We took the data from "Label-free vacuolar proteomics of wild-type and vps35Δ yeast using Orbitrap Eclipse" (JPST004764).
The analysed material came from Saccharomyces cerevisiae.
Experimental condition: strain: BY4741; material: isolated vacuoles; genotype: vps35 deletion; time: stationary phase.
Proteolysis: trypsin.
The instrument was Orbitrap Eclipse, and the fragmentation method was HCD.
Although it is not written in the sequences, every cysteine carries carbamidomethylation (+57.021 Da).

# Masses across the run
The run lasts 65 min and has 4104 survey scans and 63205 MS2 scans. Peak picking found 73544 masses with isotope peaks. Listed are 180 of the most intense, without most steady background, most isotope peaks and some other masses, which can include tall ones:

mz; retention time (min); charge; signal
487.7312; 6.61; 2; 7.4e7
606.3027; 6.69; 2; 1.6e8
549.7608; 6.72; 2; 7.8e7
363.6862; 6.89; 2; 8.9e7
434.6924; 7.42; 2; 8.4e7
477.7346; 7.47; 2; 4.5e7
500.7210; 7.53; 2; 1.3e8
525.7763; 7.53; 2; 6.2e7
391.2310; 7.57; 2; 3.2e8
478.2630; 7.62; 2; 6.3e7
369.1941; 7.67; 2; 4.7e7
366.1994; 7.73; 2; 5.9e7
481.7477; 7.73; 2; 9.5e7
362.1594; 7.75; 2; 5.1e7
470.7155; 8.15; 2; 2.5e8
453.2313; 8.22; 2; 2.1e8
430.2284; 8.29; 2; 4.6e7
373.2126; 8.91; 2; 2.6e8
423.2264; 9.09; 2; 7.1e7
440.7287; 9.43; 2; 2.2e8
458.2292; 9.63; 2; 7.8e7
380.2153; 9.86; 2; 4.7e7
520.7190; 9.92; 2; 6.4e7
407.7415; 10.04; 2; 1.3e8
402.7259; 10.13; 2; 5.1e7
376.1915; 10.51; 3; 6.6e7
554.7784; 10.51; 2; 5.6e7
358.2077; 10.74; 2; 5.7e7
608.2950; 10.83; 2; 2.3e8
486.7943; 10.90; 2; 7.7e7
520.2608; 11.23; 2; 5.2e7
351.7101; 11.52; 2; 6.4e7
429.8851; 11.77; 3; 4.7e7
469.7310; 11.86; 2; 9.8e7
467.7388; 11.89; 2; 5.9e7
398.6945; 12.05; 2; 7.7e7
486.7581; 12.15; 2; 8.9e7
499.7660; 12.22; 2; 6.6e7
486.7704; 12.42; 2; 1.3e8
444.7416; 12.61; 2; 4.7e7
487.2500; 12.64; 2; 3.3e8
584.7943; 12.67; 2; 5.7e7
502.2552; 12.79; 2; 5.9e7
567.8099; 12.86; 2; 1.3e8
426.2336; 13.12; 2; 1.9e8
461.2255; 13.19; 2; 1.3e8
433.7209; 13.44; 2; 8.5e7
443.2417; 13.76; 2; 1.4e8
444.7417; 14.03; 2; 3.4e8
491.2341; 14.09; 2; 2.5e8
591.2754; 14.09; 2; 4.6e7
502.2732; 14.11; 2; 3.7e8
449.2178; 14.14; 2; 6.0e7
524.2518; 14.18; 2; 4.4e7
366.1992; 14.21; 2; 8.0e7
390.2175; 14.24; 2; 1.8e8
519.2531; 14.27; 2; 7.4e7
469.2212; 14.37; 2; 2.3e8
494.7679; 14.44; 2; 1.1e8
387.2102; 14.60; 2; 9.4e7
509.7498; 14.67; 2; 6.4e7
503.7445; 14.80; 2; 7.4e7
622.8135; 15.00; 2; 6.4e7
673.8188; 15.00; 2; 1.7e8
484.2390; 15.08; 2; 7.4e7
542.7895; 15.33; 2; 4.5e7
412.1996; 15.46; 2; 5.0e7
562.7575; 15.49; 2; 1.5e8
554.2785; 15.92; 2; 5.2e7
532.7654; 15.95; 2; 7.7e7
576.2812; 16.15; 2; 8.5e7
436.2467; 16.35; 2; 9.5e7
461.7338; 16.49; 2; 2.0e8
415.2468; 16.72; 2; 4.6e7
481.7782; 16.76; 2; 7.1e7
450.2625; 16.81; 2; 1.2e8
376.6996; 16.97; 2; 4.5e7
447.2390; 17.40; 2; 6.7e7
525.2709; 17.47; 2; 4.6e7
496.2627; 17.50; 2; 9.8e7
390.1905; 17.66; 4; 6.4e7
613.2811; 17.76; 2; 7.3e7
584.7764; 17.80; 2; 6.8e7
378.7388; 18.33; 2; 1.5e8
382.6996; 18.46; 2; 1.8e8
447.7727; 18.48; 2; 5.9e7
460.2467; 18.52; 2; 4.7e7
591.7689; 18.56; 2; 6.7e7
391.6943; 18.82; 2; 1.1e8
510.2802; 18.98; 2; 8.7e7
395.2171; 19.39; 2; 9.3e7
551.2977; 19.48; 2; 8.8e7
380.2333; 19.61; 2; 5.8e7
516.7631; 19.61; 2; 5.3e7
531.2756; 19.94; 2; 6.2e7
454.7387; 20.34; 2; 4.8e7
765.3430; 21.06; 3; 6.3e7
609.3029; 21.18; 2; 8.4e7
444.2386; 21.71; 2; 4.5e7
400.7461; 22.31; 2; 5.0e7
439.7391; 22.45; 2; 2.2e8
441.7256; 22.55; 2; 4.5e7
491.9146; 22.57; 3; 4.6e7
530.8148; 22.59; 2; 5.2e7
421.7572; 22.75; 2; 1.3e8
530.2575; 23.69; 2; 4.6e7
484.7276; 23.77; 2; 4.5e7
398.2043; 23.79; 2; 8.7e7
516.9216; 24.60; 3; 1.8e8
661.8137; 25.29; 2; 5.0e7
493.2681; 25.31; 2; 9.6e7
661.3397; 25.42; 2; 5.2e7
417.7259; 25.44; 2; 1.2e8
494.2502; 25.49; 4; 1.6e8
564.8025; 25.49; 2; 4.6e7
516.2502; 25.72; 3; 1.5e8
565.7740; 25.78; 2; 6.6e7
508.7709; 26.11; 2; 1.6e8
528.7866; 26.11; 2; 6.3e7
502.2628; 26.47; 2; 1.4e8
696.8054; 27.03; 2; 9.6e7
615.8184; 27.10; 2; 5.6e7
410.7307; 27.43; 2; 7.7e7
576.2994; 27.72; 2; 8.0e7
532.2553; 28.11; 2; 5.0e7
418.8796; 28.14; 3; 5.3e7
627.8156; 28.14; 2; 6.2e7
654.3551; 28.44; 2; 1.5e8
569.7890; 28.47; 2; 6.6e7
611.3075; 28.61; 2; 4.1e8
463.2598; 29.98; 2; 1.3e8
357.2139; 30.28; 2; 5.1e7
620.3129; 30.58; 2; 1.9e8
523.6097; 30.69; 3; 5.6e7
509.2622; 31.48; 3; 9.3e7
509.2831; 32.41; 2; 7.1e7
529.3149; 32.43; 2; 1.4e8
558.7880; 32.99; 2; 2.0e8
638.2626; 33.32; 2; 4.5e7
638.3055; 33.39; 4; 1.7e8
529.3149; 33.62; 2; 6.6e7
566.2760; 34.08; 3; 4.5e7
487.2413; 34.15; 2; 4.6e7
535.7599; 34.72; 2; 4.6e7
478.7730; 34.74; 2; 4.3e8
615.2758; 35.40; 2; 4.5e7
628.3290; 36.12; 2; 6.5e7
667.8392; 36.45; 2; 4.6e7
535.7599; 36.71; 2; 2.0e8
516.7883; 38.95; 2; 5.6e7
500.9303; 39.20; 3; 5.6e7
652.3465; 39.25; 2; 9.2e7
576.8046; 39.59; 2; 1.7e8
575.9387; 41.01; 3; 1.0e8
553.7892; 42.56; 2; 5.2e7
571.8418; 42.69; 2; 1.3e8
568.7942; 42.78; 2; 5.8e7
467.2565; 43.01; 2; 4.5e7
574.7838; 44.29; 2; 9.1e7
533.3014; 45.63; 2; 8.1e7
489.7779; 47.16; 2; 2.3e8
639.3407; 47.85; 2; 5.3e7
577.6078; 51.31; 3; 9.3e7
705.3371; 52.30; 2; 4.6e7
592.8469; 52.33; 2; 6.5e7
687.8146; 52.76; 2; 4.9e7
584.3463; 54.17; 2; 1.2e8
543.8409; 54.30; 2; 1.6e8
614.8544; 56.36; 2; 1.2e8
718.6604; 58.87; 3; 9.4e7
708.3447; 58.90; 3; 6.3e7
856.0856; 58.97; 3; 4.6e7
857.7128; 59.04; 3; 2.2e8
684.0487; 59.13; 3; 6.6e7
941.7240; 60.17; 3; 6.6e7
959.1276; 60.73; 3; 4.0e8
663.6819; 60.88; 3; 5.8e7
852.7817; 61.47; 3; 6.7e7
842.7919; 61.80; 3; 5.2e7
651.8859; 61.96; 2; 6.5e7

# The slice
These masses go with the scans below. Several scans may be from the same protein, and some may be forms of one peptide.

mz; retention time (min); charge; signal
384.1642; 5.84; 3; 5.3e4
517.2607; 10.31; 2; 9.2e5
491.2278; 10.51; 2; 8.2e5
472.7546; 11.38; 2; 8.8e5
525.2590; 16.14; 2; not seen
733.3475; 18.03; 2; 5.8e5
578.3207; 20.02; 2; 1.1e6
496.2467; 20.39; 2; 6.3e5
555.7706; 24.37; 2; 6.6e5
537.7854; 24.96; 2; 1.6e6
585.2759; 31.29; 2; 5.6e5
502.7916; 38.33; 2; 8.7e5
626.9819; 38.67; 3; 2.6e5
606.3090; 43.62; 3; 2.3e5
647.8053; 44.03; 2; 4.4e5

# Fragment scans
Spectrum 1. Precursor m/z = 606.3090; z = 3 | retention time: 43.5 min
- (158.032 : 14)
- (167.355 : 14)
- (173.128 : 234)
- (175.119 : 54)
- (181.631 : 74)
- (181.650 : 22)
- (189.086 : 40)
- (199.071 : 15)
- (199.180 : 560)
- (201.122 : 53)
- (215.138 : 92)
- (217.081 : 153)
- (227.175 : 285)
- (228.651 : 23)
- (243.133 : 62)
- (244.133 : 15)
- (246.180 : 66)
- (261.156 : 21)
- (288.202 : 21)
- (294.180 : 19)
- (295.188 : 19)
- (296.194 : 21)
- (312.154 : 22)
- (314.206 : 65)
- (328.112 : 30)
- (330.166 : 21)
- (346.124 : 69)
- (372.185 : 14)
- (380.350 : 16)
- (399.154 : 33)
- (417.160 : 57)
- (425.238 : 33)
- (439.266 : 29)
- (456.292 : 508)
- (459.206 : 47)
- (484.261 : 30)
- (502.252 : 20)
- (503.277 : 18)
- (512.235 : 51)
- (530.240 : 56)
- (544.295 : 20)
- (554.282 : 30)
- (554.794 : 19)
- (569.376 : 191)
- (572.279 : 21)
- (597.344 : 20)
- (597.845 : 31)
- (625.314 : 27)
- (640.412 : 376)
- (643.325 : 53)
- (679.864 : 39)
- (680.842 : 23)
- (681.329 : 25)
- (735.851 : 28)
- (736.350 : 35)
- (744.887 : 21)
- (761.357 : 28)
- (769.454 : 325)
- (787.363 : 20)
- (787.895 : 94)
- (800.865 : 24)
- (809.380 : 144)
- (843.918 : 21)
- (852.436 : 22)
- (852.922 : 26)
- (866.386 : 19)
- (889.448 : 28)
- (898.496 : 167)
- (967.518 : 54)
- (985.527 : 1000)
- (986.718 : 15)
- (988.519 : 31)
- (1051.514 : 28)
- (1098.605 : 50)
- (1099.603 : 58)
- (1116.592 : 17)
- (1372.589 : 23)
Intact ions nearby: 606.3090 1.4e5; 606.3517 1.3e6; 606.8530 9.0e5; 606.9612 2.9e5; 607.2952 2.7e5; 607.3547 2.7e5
ID: LESEIENLKEELENK [almost certain, 99%]
Matched peaks: a2 at 215.14, b2 at 243.13, y2-17 at 244.13, y2 at 261.16, b3-18 at 312.15, internal ESE-18 at 328.11, b3 at 330.17, internal ESE at 346.12, y3-18 at 372.19, b4 at 459.21, y4 at 503.28, b5-18 at 554.28, y11(2+) at 679.86, y6 at 761.36, y13(2+) at 787.90, y14-17(2+) at 843.92, y14(2+) at 852.44, y7 at 889.45, y8-17 at 985.53, y9 at 1116.59

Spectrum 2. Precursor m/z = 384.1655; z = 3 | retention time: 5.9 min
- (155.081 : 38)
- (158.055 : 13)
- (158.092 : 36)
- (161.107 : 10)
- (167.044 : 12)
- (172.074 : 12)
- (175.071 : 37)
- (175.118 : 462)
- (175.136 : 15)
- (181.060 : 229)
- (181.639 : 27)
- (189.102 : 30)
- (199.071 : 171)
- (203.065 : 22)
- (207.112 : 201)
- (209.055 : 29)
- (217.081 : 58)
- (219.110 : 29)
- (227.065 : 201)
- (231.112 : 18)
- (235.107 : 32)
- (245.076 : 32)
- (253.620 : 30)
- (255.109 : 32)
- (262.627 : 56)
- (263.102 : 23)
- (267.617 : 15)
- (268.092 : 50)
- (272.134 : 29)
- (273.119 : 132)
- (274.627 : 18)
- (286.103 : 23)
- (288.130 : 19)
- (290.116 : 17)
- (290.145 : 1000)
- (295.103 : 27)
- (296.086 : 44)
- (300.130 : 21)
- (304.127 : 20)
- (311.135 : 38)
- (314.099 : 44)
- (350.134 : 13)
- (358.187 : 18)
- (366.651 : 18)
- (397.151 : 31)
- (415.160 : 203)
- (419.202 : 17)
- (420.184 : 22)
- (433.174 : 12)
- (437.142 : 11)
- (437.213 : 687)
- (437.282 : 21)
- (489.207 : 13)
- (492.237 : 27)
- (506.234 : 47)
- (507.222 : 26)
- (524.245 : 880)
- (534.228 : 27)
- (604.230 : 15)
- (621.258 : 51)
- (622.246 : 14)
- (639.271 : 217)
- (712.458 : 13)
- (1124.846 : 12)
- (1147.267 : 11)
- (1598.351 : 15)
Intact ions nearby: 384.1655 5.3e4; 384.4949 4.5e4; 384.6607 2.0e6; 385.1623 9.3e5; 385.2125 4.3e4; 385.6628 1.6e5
ID: none found

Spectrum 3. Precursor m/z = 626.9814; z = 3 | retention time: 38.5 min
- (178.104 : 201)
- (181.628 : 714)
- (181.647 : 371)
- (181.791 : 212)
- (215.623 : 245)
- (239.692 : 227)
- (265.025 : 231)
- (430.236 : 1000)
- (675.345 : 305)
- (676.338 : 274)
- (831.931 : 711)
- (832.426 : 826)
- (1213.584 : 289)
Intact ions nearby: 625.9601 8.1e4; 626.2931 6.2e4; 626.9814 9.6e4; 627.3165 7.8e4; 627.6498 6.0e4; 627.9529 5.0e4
ID: TDPPTHLEPSFNIPASR [about even, 60%]
Matched peaks: y4(2+) at 215.62, y4 at 430.24, y12-18(2+) at 675.35, y15(2+) at 831.93, y15(2+) M+1 at 832.43

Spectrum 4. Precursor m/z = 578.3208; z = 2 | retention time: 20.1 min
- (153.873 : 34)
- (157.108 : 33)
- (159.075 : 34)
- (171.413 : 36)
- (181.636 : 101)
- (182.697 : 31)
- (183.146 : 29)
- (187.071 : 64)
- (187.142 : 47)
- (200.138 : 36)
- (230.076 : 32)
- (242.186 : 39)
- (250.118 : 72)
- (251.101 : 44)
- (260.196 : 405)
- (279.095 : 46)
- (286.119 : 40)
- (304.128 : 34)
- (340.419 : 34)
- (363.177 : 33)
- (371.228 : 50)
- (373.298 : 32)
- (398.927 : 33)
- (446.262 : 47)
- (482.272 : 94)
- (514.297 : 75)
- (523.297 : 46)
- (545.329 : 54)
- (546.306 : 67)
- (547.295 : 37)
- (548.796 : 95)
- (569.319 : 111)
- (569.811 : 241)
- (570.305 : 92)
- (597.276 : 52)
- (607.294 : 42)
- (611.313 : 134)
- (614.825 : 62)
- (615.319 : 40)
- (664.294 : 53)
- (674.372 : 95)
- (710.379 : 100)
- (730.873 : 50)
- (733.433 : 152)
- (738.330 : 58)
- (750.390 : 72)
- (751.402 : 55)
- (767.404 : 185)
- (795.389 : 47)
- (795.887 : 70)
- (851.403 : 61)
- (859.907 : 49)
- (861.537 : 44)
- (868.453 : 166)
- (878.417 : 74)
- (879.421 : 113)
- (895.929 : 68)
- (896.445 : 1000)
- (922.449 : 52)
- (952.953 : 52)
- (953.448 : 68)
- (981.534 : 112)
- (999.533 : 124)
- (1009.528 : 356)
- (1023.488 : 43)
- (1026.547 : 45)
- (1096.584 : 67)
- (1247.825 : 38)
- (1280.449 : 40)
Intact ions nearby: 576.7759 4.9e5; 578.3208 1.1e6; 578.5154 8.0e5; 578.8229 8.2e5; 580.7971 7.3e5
ID: RPIDEVGELK [almost certain, 99%]
Matched peaks: internal GE-28 at 159.08, internal GE at 187.07, y2-18 at 242.19, y2 at 260.20, y3-18 at 371.23, y4 at 446.26, b4 at 482.27, y5 at 545.33, precursor-18(2+) at 569.32, precursor-17(2+) at 569.81, b5 at 611.31, y6 at 674.37, b6 at 710.38, b7 at 767.40, a8 at 868.45, b8-17 at 879.42, b8 at 896.45, y9-18 at 981.53, y9 at 999.53, b9 at 1009.53

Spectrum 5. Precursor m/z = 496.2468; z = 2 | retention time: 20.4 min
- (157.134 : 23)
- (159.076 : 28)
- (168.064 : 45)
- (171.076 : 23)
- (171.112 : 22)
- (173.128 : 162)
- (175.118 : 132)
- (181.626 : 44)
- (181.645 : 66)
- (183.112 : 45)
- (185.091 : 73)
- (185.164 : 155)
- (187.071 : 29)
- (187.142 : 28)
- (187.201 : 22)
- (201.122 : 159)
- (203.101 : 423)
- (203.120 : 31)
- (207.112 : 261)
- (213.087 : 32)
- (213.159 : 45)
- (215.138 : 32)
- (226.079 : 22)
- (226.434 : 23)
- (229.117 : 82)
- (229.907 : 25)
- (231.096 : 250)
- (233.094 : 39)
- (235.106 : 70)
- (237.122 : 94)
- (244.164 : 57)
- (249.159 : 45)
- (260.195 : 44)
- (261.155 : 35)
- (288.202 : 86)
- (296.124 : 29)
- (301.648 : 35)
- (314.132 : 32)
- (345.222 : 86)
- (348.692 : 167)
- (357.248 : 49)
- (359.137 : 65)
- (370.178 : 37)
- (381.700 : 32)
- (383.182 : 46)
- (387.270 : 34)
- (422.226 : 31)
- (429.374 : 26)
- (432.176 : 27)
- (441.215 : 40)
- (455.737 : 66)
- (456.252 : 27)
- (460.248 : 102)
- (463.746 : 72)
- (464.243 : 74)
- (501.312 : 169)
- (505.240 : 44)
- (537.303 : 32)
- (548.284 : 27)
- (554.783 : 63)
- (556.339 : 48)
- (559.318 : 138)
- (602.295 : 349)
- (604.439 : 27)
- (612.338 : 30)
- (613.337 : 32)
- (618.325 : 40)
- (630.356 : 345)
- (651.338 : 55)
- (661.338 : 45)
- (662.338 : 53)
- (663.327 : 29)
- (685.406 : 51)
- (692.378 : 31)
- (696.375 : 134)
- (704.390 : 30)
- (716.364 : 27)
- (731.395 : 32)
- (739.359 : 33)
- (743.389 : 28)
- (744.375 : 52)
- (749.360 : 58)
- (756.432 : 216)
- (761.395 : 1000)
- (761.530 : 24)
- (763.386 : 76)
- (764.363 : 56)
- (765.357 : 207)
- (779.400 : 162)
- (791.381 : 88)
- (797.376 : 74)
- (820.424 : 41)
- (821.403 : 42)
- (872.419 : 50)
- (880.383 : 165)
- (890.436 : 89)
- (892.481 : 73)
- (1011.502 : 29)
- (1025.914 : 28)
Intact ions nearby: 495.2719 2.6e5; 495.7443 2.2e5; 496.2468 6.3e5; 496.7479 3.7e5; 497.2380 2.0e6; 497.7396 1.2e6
ID: TEMENVIR [almost certain, 99%]
Matched peaks: y1 at 175.12, a2 at 203.10, b2-18 at 213.09, b2 at 231.10, y2 at 288.20, y3 at 387.27, y4 at 501.31, y5-18 at 612.34, y5 at 630.36, y6-18 at 743.39, y6-17 at 744.38, y6 at 761.40, y7-18 at 872.42, y7 at 890.44
Looks chimeric with: LDYPCTPK, 2+, precursor 497.24. Ions: b2 at 229.12, y2 at 244.16, y4 at 505.24, y5 at 602.30, y6 at 765.36, y7 at 880.38

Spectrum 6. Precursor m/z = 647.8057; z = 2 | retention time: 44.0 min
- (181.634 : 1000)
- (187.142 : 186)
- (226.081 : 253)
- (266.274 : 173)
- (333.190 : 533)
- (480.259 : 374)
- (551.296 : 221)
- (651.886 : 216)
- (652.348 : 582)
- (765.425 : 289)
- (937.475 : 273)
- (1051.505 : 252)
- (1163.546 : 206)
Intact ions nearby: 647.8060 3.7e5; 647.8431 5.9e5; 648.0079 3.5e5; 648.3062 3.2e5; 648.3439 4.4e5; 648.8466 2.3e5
ID: ENNGDITAFWK [almost certain, 99%]
Matched peaks: b2-18 at 226.08, y2 at 333.19, y3 at 480.26, y4 at 551.30, y5 at 652.35, y6 at 765.43, y8 at 937.48

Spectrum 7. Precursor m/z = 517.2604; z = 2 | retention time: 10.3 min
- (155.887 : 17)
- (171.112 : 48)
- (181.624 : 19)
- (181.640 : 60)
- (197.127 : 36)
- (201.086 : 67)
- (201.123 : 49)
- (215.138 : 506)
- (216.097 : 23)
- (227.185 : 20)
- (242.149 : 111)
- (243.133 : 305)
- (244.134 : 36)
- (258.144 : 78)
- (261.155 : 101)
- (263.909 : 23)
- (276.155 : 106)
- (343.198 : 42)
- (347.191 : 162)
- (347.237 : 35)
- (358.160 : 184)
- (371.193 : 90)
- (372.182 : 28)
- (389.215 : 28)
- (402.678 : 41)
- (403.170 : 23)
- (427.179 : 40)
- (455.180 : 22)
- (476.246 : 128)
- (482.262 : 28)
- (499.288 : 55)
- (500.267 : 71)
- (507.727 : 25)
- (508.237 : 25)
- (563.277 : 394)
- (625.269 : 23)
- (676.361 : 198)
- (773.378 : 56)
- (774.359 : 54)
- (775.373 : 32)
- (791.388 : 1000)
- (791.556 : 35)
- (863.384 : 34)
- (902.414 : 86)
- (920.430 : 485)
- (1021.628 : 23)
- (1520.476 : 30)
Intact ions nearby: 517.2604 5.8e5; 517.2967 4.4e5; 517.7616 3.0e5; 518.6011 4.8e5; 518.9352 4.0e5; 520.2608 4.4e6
ID: IEDLSSQNK [almost certain, 99%]
Matched peaks: internal LS at 201.12, a2 at 215.14, internal SQ at 216.10, b2 at 243.13, y2 at 261.16, b3 at 358.16, y3 at 389.22, y4 at 476.25, y5 at 563.28, y6 at 676.36, y7-17 at 774.36, y7 at 791.39, y8-18 at 902.41, y8 at 920.43

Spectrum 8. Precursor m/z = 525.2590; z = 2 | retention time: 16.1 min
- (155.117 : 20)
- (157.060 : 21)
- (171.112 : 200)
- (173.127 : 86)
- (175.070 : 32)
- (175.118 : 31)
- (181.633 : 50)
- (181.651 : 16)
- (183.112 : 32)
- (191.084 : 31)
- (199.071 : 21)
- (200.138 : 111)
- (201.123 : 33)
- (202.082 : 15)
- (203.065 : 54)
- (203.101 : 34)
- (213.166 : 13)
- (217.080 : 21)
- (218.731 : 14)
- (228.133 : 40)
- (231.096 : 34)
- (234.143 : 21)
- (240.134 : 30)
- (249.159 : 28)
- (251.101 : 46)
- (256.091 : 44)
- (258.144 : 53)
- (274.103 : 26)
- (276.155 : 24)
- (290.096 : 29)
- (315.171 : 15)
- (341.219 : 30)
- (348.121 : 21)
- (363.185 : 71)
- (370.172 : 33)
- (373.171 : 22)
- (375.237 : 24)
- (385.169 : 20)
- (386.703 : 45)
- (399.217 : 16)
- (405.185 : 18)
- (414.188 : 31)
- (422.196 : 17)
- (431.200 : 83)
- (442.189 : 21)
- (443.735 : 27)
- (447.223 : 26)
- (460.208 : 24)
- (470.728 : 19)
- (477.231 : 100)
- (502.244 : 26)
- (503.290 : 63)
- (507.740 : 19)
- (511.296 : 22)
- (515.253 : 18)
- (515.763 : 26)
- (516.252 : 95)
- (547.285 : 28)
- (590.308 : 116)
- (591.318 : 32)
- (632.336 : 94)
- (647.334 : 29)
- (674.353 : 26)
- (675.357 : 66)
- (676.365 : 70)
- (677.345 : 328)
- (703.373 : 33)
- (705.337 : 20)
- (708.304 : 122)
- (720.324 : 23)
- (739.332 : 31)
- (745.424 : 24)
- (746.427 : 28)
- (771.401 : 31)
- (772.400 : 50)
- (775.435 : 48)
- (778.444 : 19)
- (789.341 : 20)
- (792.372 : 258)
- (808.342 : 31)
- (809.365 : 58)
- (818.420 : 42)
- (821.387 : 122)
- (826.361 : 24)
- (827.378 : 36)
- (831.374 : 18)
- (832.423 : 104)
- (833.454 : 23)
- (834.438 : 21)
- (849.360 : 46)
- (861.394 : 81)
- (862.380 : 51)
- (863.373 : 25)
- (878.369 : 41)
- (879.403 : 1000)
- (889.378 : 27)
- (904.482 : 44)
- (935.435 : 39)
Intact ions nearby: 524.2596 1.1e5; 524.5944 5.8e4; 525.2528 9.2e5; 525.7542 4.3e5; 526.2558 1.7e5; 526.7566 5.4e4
ID: GLSDSLNSEK [almost certain, 99%]
Matched peaks: b2 at 171.11, internal LS-28 at 173.13, internal SD-28 at 175.07, internal LS-18 at 183.11, internal SE-18 at 199.07, internal LN-28 at 200.14, internal LS at 201.12, internal NS at 202.08, internal SD at 203.07, internal SE at 217.08, internal LN at 228.13, b3-18 at 240.13, b3 at 258.14, y2 at 276.16, internal SDS at 290.10, y3 at 363.19, b4 at 373.17, y8-18(2+) at 431.20, b5-18 at 442.19, y4 at 477.23, precursor-18(2+) at 516.25, y5 at 590.31, y6 at 677.35, y7 at 792.37, y8-18 at 861.39, y8-17 at 862.38, y8 at 879.40

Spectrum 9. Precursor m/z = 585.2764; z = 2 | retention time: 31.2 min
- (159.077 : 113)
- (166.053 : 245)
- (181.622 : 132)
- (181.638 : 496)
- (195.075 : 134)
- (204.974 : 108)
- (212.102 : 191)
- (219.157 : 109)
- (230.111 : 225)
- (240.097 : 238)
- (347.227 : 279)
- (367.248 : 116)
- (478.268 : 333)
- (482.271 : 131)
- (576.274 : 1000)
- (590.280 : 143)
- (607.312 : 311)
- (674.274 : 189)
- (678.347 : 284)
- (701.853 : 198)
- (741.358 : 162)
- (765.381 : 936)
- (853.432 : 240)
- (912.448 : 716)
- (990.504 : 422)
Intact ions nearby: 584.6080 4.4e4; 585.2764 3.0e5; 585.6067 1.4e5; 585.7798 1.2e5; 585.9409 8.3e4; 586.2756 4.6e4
ID: QEFSAEMSLK [almost certain, 99%]
Matched peaks: internal SA at 159.08, a2 at 230.11, b2-18 at 240.10, y3 at 347.23, y4 at 478.27, precursor-18(2+) at 576.27, y5-17 at 590.28, y5 at 607.31, b6-18 at 674.27, y6 at 678.35, y7 at 765.38, y8 at 912.45

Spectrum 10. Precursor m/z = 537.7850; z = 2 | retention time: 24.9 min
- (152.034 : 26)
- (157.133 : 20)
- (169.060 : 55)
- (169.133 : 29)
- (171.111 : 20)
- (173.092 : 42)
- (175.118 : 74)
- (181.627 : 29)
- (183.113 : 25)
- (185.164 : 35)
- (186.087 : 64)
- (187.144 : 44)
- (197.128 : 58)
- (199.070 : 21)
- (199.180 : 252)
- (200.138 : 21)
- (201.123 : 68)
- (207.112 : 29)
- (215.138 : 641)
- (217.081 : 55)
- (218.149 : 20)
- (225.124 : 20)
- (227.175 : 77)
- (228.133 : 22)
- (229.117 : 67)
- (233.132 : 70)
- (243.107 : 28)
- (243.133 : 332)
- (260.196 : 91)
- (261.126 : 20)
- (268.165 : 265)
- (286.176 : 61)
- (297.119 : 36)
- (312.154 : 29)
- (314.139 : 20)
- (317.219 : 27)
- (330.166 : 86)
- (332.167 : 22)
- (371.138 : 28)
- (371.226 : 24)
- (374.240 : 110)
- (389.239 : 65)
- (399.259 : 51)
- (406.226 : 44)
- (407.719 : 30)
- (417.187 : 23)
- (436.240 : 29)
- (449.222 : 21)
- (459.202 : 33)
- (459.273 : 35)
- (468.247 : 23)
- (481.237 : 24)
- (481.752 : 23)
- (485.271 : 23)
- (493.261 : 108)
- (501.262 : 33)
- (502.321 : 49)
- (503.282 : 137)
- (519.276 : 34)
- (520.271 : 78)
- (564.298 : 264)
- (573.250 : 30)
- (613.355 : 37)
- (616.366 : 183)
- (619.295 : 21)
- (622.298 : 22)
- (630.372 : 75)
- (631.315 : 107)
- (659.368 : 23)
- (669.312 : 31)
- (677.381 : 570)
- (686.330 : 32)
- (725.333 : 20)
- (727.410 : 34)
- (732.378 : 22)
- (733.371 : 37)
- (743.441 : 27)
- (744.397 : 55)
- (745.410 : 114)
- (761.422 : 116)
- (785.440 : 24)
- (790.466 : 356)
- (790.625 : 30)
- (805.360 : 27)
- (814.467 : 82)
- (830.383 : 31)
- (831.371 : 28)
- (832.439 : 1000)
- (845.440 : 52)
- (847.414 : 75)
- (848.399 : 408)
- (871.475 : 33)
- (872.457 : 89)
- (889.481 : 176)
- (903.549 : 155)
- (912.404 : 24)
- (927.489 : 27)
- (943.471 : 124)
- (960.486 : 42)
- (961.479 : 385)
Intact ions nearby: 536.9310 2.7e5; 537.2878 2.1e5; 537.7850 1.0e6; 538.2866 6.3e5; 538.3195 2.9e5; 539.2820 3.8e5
Against scan 1, the neutral mass is about 742.35 Da lighter. Shared peaks include scan 1's b2, b3 and b4. Shifted by that mass: that scan's y9 to 374.24 (y3 here).
ID: LESEIENLK [almost certain, 99%]
Matched peaks: a2 at 215.14, b2-18 at 225.12, b2 at 243.13, y2 at 260.20, b3-18 at 312.15, b3 at 330.17, y3 at 374.24, y7-18(2+) at 407.72, b4 at 459.20, y4-18 at 485.27, y4 at 503.28, y5 at 616.37, y6 at 745.41, y7 at 832.44, y8-18 at 943.47, y8 at 961.48

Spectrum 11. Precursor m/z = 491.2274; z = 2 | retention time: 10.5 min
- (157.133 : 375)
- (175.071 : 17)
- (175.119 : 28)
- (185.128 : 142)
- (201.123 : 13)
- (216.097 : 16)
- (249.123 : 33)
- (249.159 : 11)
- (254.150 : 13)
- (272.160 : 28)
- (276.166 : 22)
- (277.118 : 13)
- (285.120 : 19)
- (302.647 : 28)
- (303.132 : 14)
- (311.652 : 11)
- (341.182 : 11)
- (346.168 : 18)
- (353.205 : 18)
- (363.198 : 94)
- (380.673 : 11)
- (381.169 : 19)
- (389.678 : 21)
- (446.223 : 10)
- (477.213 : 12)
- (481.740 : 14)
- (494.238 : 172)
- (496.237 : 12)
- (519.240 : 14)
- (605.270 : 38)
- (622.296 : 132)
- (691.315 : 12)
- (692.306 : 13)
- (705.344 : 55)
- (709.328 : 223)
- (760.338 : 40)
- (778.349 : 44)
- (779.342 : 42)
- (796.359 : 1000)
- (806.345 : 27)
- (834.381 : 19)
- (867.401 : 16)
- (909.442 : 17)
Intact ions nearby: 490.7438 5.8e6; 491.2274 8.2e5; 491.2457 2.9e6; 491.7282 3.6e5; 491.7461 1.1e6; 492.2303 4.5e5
ID: FESVENEK [highly likely, 90%]
Matched peaks: a2 at 249.12, b2 at 277.12, y4 at 519.24, y6 at 705.34, y7 at 834.38

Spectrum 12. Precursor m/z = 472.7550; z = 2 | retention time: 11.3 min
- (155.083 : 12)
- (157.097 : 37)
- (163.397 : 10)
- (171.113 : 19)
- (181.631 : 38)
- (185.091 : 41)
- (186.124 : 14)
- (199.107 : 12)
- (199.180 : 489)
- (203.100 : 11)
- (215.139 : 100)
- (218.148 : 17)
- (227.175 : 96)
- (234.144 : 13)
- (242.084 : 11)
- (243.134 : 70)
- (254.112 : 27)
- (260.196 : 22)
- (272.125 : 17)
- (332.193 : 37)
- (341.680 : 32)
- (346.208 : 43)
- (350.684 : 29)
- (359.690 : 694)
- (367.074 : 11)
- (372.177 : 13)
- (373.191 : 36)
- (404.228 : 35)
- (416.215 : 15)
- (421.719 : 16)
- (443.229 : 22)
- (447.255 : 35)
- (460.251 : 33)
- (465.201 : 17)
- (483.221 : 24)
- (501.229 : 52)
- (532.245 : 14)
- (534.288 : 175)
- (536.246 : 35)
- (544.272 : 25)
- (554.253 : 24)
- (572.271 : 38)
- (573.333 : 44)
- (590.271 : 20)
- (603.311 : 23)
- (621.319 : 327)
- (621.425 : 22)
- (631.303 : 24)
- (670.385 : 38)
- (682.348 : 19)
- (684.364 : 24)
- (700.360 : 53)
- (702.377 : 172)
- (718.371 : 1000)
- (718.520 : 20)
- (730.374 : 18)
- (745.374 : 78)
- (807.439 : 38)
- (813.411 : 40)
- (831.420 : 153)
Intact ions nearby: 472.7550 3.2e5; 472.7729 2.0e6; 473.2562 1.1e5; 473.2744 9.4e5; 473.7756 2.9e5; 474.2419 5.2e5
ID: IEELQNAK [almost certain, 99%]
Matched peaks: a2 at 215.14, y2 at 218.15, b2 at 243.13, y3 at 332.19, b3 at 372.18, y7(2+) at 416.22, y4-17 at 443.23, y4 at 460.25, y5 at 573.33, y6-18 at 684.36, y6 at 702.38, y7-18 at 813.41, y7 at 831.42

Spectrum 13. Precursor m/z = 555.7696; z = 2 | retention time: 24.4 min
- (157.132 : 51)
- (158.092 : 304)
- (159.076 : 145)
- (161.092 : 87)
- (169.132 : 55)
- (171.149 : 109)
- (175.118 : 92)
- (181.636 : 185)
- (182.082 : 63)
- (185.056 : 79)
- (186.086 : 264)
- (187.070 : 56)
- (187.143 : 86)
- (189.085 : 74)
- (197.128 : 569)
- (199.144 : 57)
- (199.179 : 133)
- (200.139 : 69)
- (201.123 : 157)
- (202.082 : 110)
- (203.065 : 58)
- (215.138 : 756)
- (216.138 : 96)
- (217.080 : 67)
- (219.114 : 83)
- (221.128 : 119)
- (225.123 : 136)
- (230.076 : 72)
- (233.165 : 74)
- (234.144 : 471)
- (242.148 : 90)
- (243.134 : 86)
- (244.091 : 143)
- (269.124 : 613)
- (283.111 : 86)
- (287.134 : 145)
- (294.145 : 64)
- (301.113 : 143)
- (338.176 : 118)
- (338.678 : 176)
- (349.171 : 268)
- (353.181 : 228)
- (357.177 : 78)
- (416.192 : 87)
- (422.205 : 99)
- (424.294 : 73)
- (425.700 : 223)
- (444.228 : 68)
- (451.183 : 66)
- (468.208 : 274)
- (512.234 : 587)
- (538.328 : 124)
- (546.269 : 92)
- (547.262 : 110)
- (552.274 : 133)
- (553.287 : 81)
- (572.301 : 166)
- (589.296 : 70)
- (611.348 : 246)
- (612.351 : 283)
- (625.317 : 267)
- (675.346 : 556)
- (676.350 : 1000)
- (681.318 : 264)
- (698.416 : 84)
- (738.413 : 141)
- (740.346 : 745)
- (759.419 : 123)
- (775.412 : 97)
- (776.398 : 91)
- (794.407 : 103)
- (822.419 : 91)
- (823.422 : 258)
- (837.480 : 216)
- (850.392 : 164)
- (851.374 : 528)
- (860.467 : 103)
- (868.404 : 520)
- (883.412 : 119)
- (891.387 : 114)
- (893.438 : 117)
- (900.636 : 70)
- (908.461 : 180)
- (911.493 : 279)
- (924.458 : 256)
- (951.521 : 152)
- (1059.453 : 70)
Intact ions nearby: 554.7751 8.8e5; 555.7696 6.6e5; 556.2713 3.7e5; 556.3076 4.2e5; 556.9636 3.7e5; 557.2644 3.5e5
ID: EIQDLYDSK [almost certain, 99%]
Matched peaks: a2 at 215.14, b2-18 at 225.12, y2 at 234.14, b2 at 243.13, y3 at 349.17, b3-18 at 353.18, internal IQD at 357.18, y7-18(2+) at 425.70, b4-18 at 468.21, y4 at 512.23, y5 at 625.32, y6 at 740.35, y7-18 at 850.39, y7-17 at 851.37, y7 at 868.40

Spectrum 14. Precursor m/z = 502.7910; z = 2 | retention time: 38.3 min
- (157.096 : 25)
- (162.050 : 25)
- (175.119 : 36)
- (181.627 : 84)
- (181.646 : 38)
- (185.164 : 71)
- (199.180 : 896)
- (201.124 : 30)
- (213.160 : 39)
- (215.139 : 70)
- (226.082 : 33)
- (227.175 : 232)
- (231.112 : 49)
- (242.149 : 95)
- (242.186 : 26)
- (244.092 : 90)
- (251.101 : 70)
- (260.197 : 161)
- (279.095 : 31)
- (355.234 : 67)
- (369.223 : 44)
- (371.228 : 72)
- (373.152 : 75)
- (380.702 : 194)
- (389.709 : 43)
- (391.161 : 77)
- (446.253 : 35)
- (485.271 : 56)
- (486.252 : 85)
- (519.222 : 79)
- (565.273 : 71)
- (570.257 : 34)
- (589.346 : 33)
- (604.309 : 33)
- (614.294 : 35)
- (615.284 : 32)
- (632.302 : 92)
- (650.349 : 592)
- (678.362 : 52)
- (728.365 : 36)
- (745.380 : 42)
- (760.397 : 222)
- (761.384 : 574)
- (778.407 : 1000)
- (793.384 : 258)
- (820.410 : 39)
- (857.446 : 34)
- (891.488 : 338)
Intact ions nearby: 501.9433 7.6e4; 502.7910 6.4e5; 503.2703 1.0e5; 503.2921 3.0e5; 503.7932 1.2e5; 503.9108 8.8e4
ID: LLQFNELK [highly likely, 95%]
Matched peaks: a2 at 199.18, internal NE-18 at 226.08, b2 at 227.18, internal LQ at 242.15, y2-18 at 242.19, internal NE at 244.09, y2 at 260.20, b3 at 355.23, y3-18 at 371.23, internal FNE-18 at 373.15, y6-18(2+) at 380.70, y6(2+) at 389.71, internal FNE at 391.16, y7(2+) at 446.25, b4-17 at 485.27, y4-17 at 486.25, internal QFNE at 519.22, y5 at 650.35, b6-17 at 728.37, b6 at 745.38, y6-18 at 760.40, y6-17 at 761.38, y6 at 778.41, y7 at 891.49

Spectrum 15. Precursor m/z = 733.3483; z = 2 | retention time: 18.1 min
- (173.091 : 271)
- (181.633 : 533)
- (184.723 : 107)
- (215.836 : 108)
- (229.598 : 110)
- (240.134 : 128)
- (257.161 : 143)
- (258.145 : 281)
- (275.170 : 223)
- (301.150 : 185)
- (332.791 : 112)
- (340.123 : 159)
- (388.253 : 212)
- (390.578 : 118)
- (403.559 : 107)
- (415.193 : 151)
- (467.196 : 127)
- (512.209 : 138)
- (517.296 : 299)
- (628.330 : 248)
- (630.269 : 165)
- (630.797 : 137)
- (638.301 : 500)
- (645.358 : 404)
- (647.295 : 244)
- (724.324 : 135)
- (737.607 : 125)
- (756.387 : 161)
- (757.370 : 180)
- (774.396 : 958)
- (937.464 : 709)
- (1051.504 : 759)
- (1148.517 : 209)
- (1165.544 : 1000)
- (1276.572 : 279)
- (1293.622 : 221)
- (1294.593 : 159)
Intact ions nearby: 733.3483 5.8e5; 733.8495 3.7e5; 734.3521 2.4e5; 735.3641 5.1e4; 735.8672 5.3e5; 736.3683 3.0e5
ID: TAQNNYEQELQK [almost certain, 99%]
Matched peaks: b2 at 173.09, y2-18 at 257.16, y2-17 at 258.15, y2 at 275.17, b3 at 301.15, y3 at 388.25, b4 at 415.19, b5-17 at 512.21, y4 at 517.30, y5-17 at 628.33, y10-18(2+) at 638.30, y5 at 645.36, y10(2+) at 647.30, y6-18 at 756.39, y6-17 at 757.37, y6 at 774.40, y7 at 937.46, y8 at 1051.50, y9-17 at 1148.52, y9 at 1165.54, y10-17 at 1276.57, y10 at 1293.62

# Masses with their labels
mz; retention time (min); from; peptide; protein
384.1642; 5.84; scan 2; no label; -
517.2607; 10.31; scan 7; IEDLSSQNK; MLP1
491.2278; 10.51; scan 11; FESVENEK; MLP1
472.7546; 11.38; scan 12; IEELQNAK; MLP1
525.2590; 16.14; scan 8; GLSDSLNSEK; MLP1
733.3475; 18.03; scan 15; TAQNNYEQELQK; MLP1
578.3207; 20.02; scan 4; RPIDEVGELK; MLP1
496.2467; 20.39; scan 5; TEMENVIR; MLP1
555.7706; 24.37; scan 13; EIQDLYDSK; MLP1
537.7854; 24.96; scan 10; LESEIENLK; MLP1
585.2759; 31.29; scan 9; QEFSAEMSLK; MLP1
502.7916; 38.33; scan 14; LLQFNELK; MLP1
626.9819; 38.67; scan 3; TDPPTHLEPSFNIPASR (uncertain); MLP1, if the peptide is right
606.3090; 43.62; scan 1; LESEIENLKEELENK; MLP1
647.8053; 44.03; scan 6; ENNGDITAFWK; ANT1

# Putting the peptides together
- Scans 1, 4, 5, 7, 8, 9, 10, 11, 12, 13, 14 and 15: 12 peptides of Protein MLP1 (MLP1, Q02455). These scans cover residues 50-57, 83-90, 106-113, 280-299, 664-672, 1038-1049, 1110-1118, 1304-1318, 1375-1382 and 1831-1840 of its 1875 residues. Scan 3 may belong here too.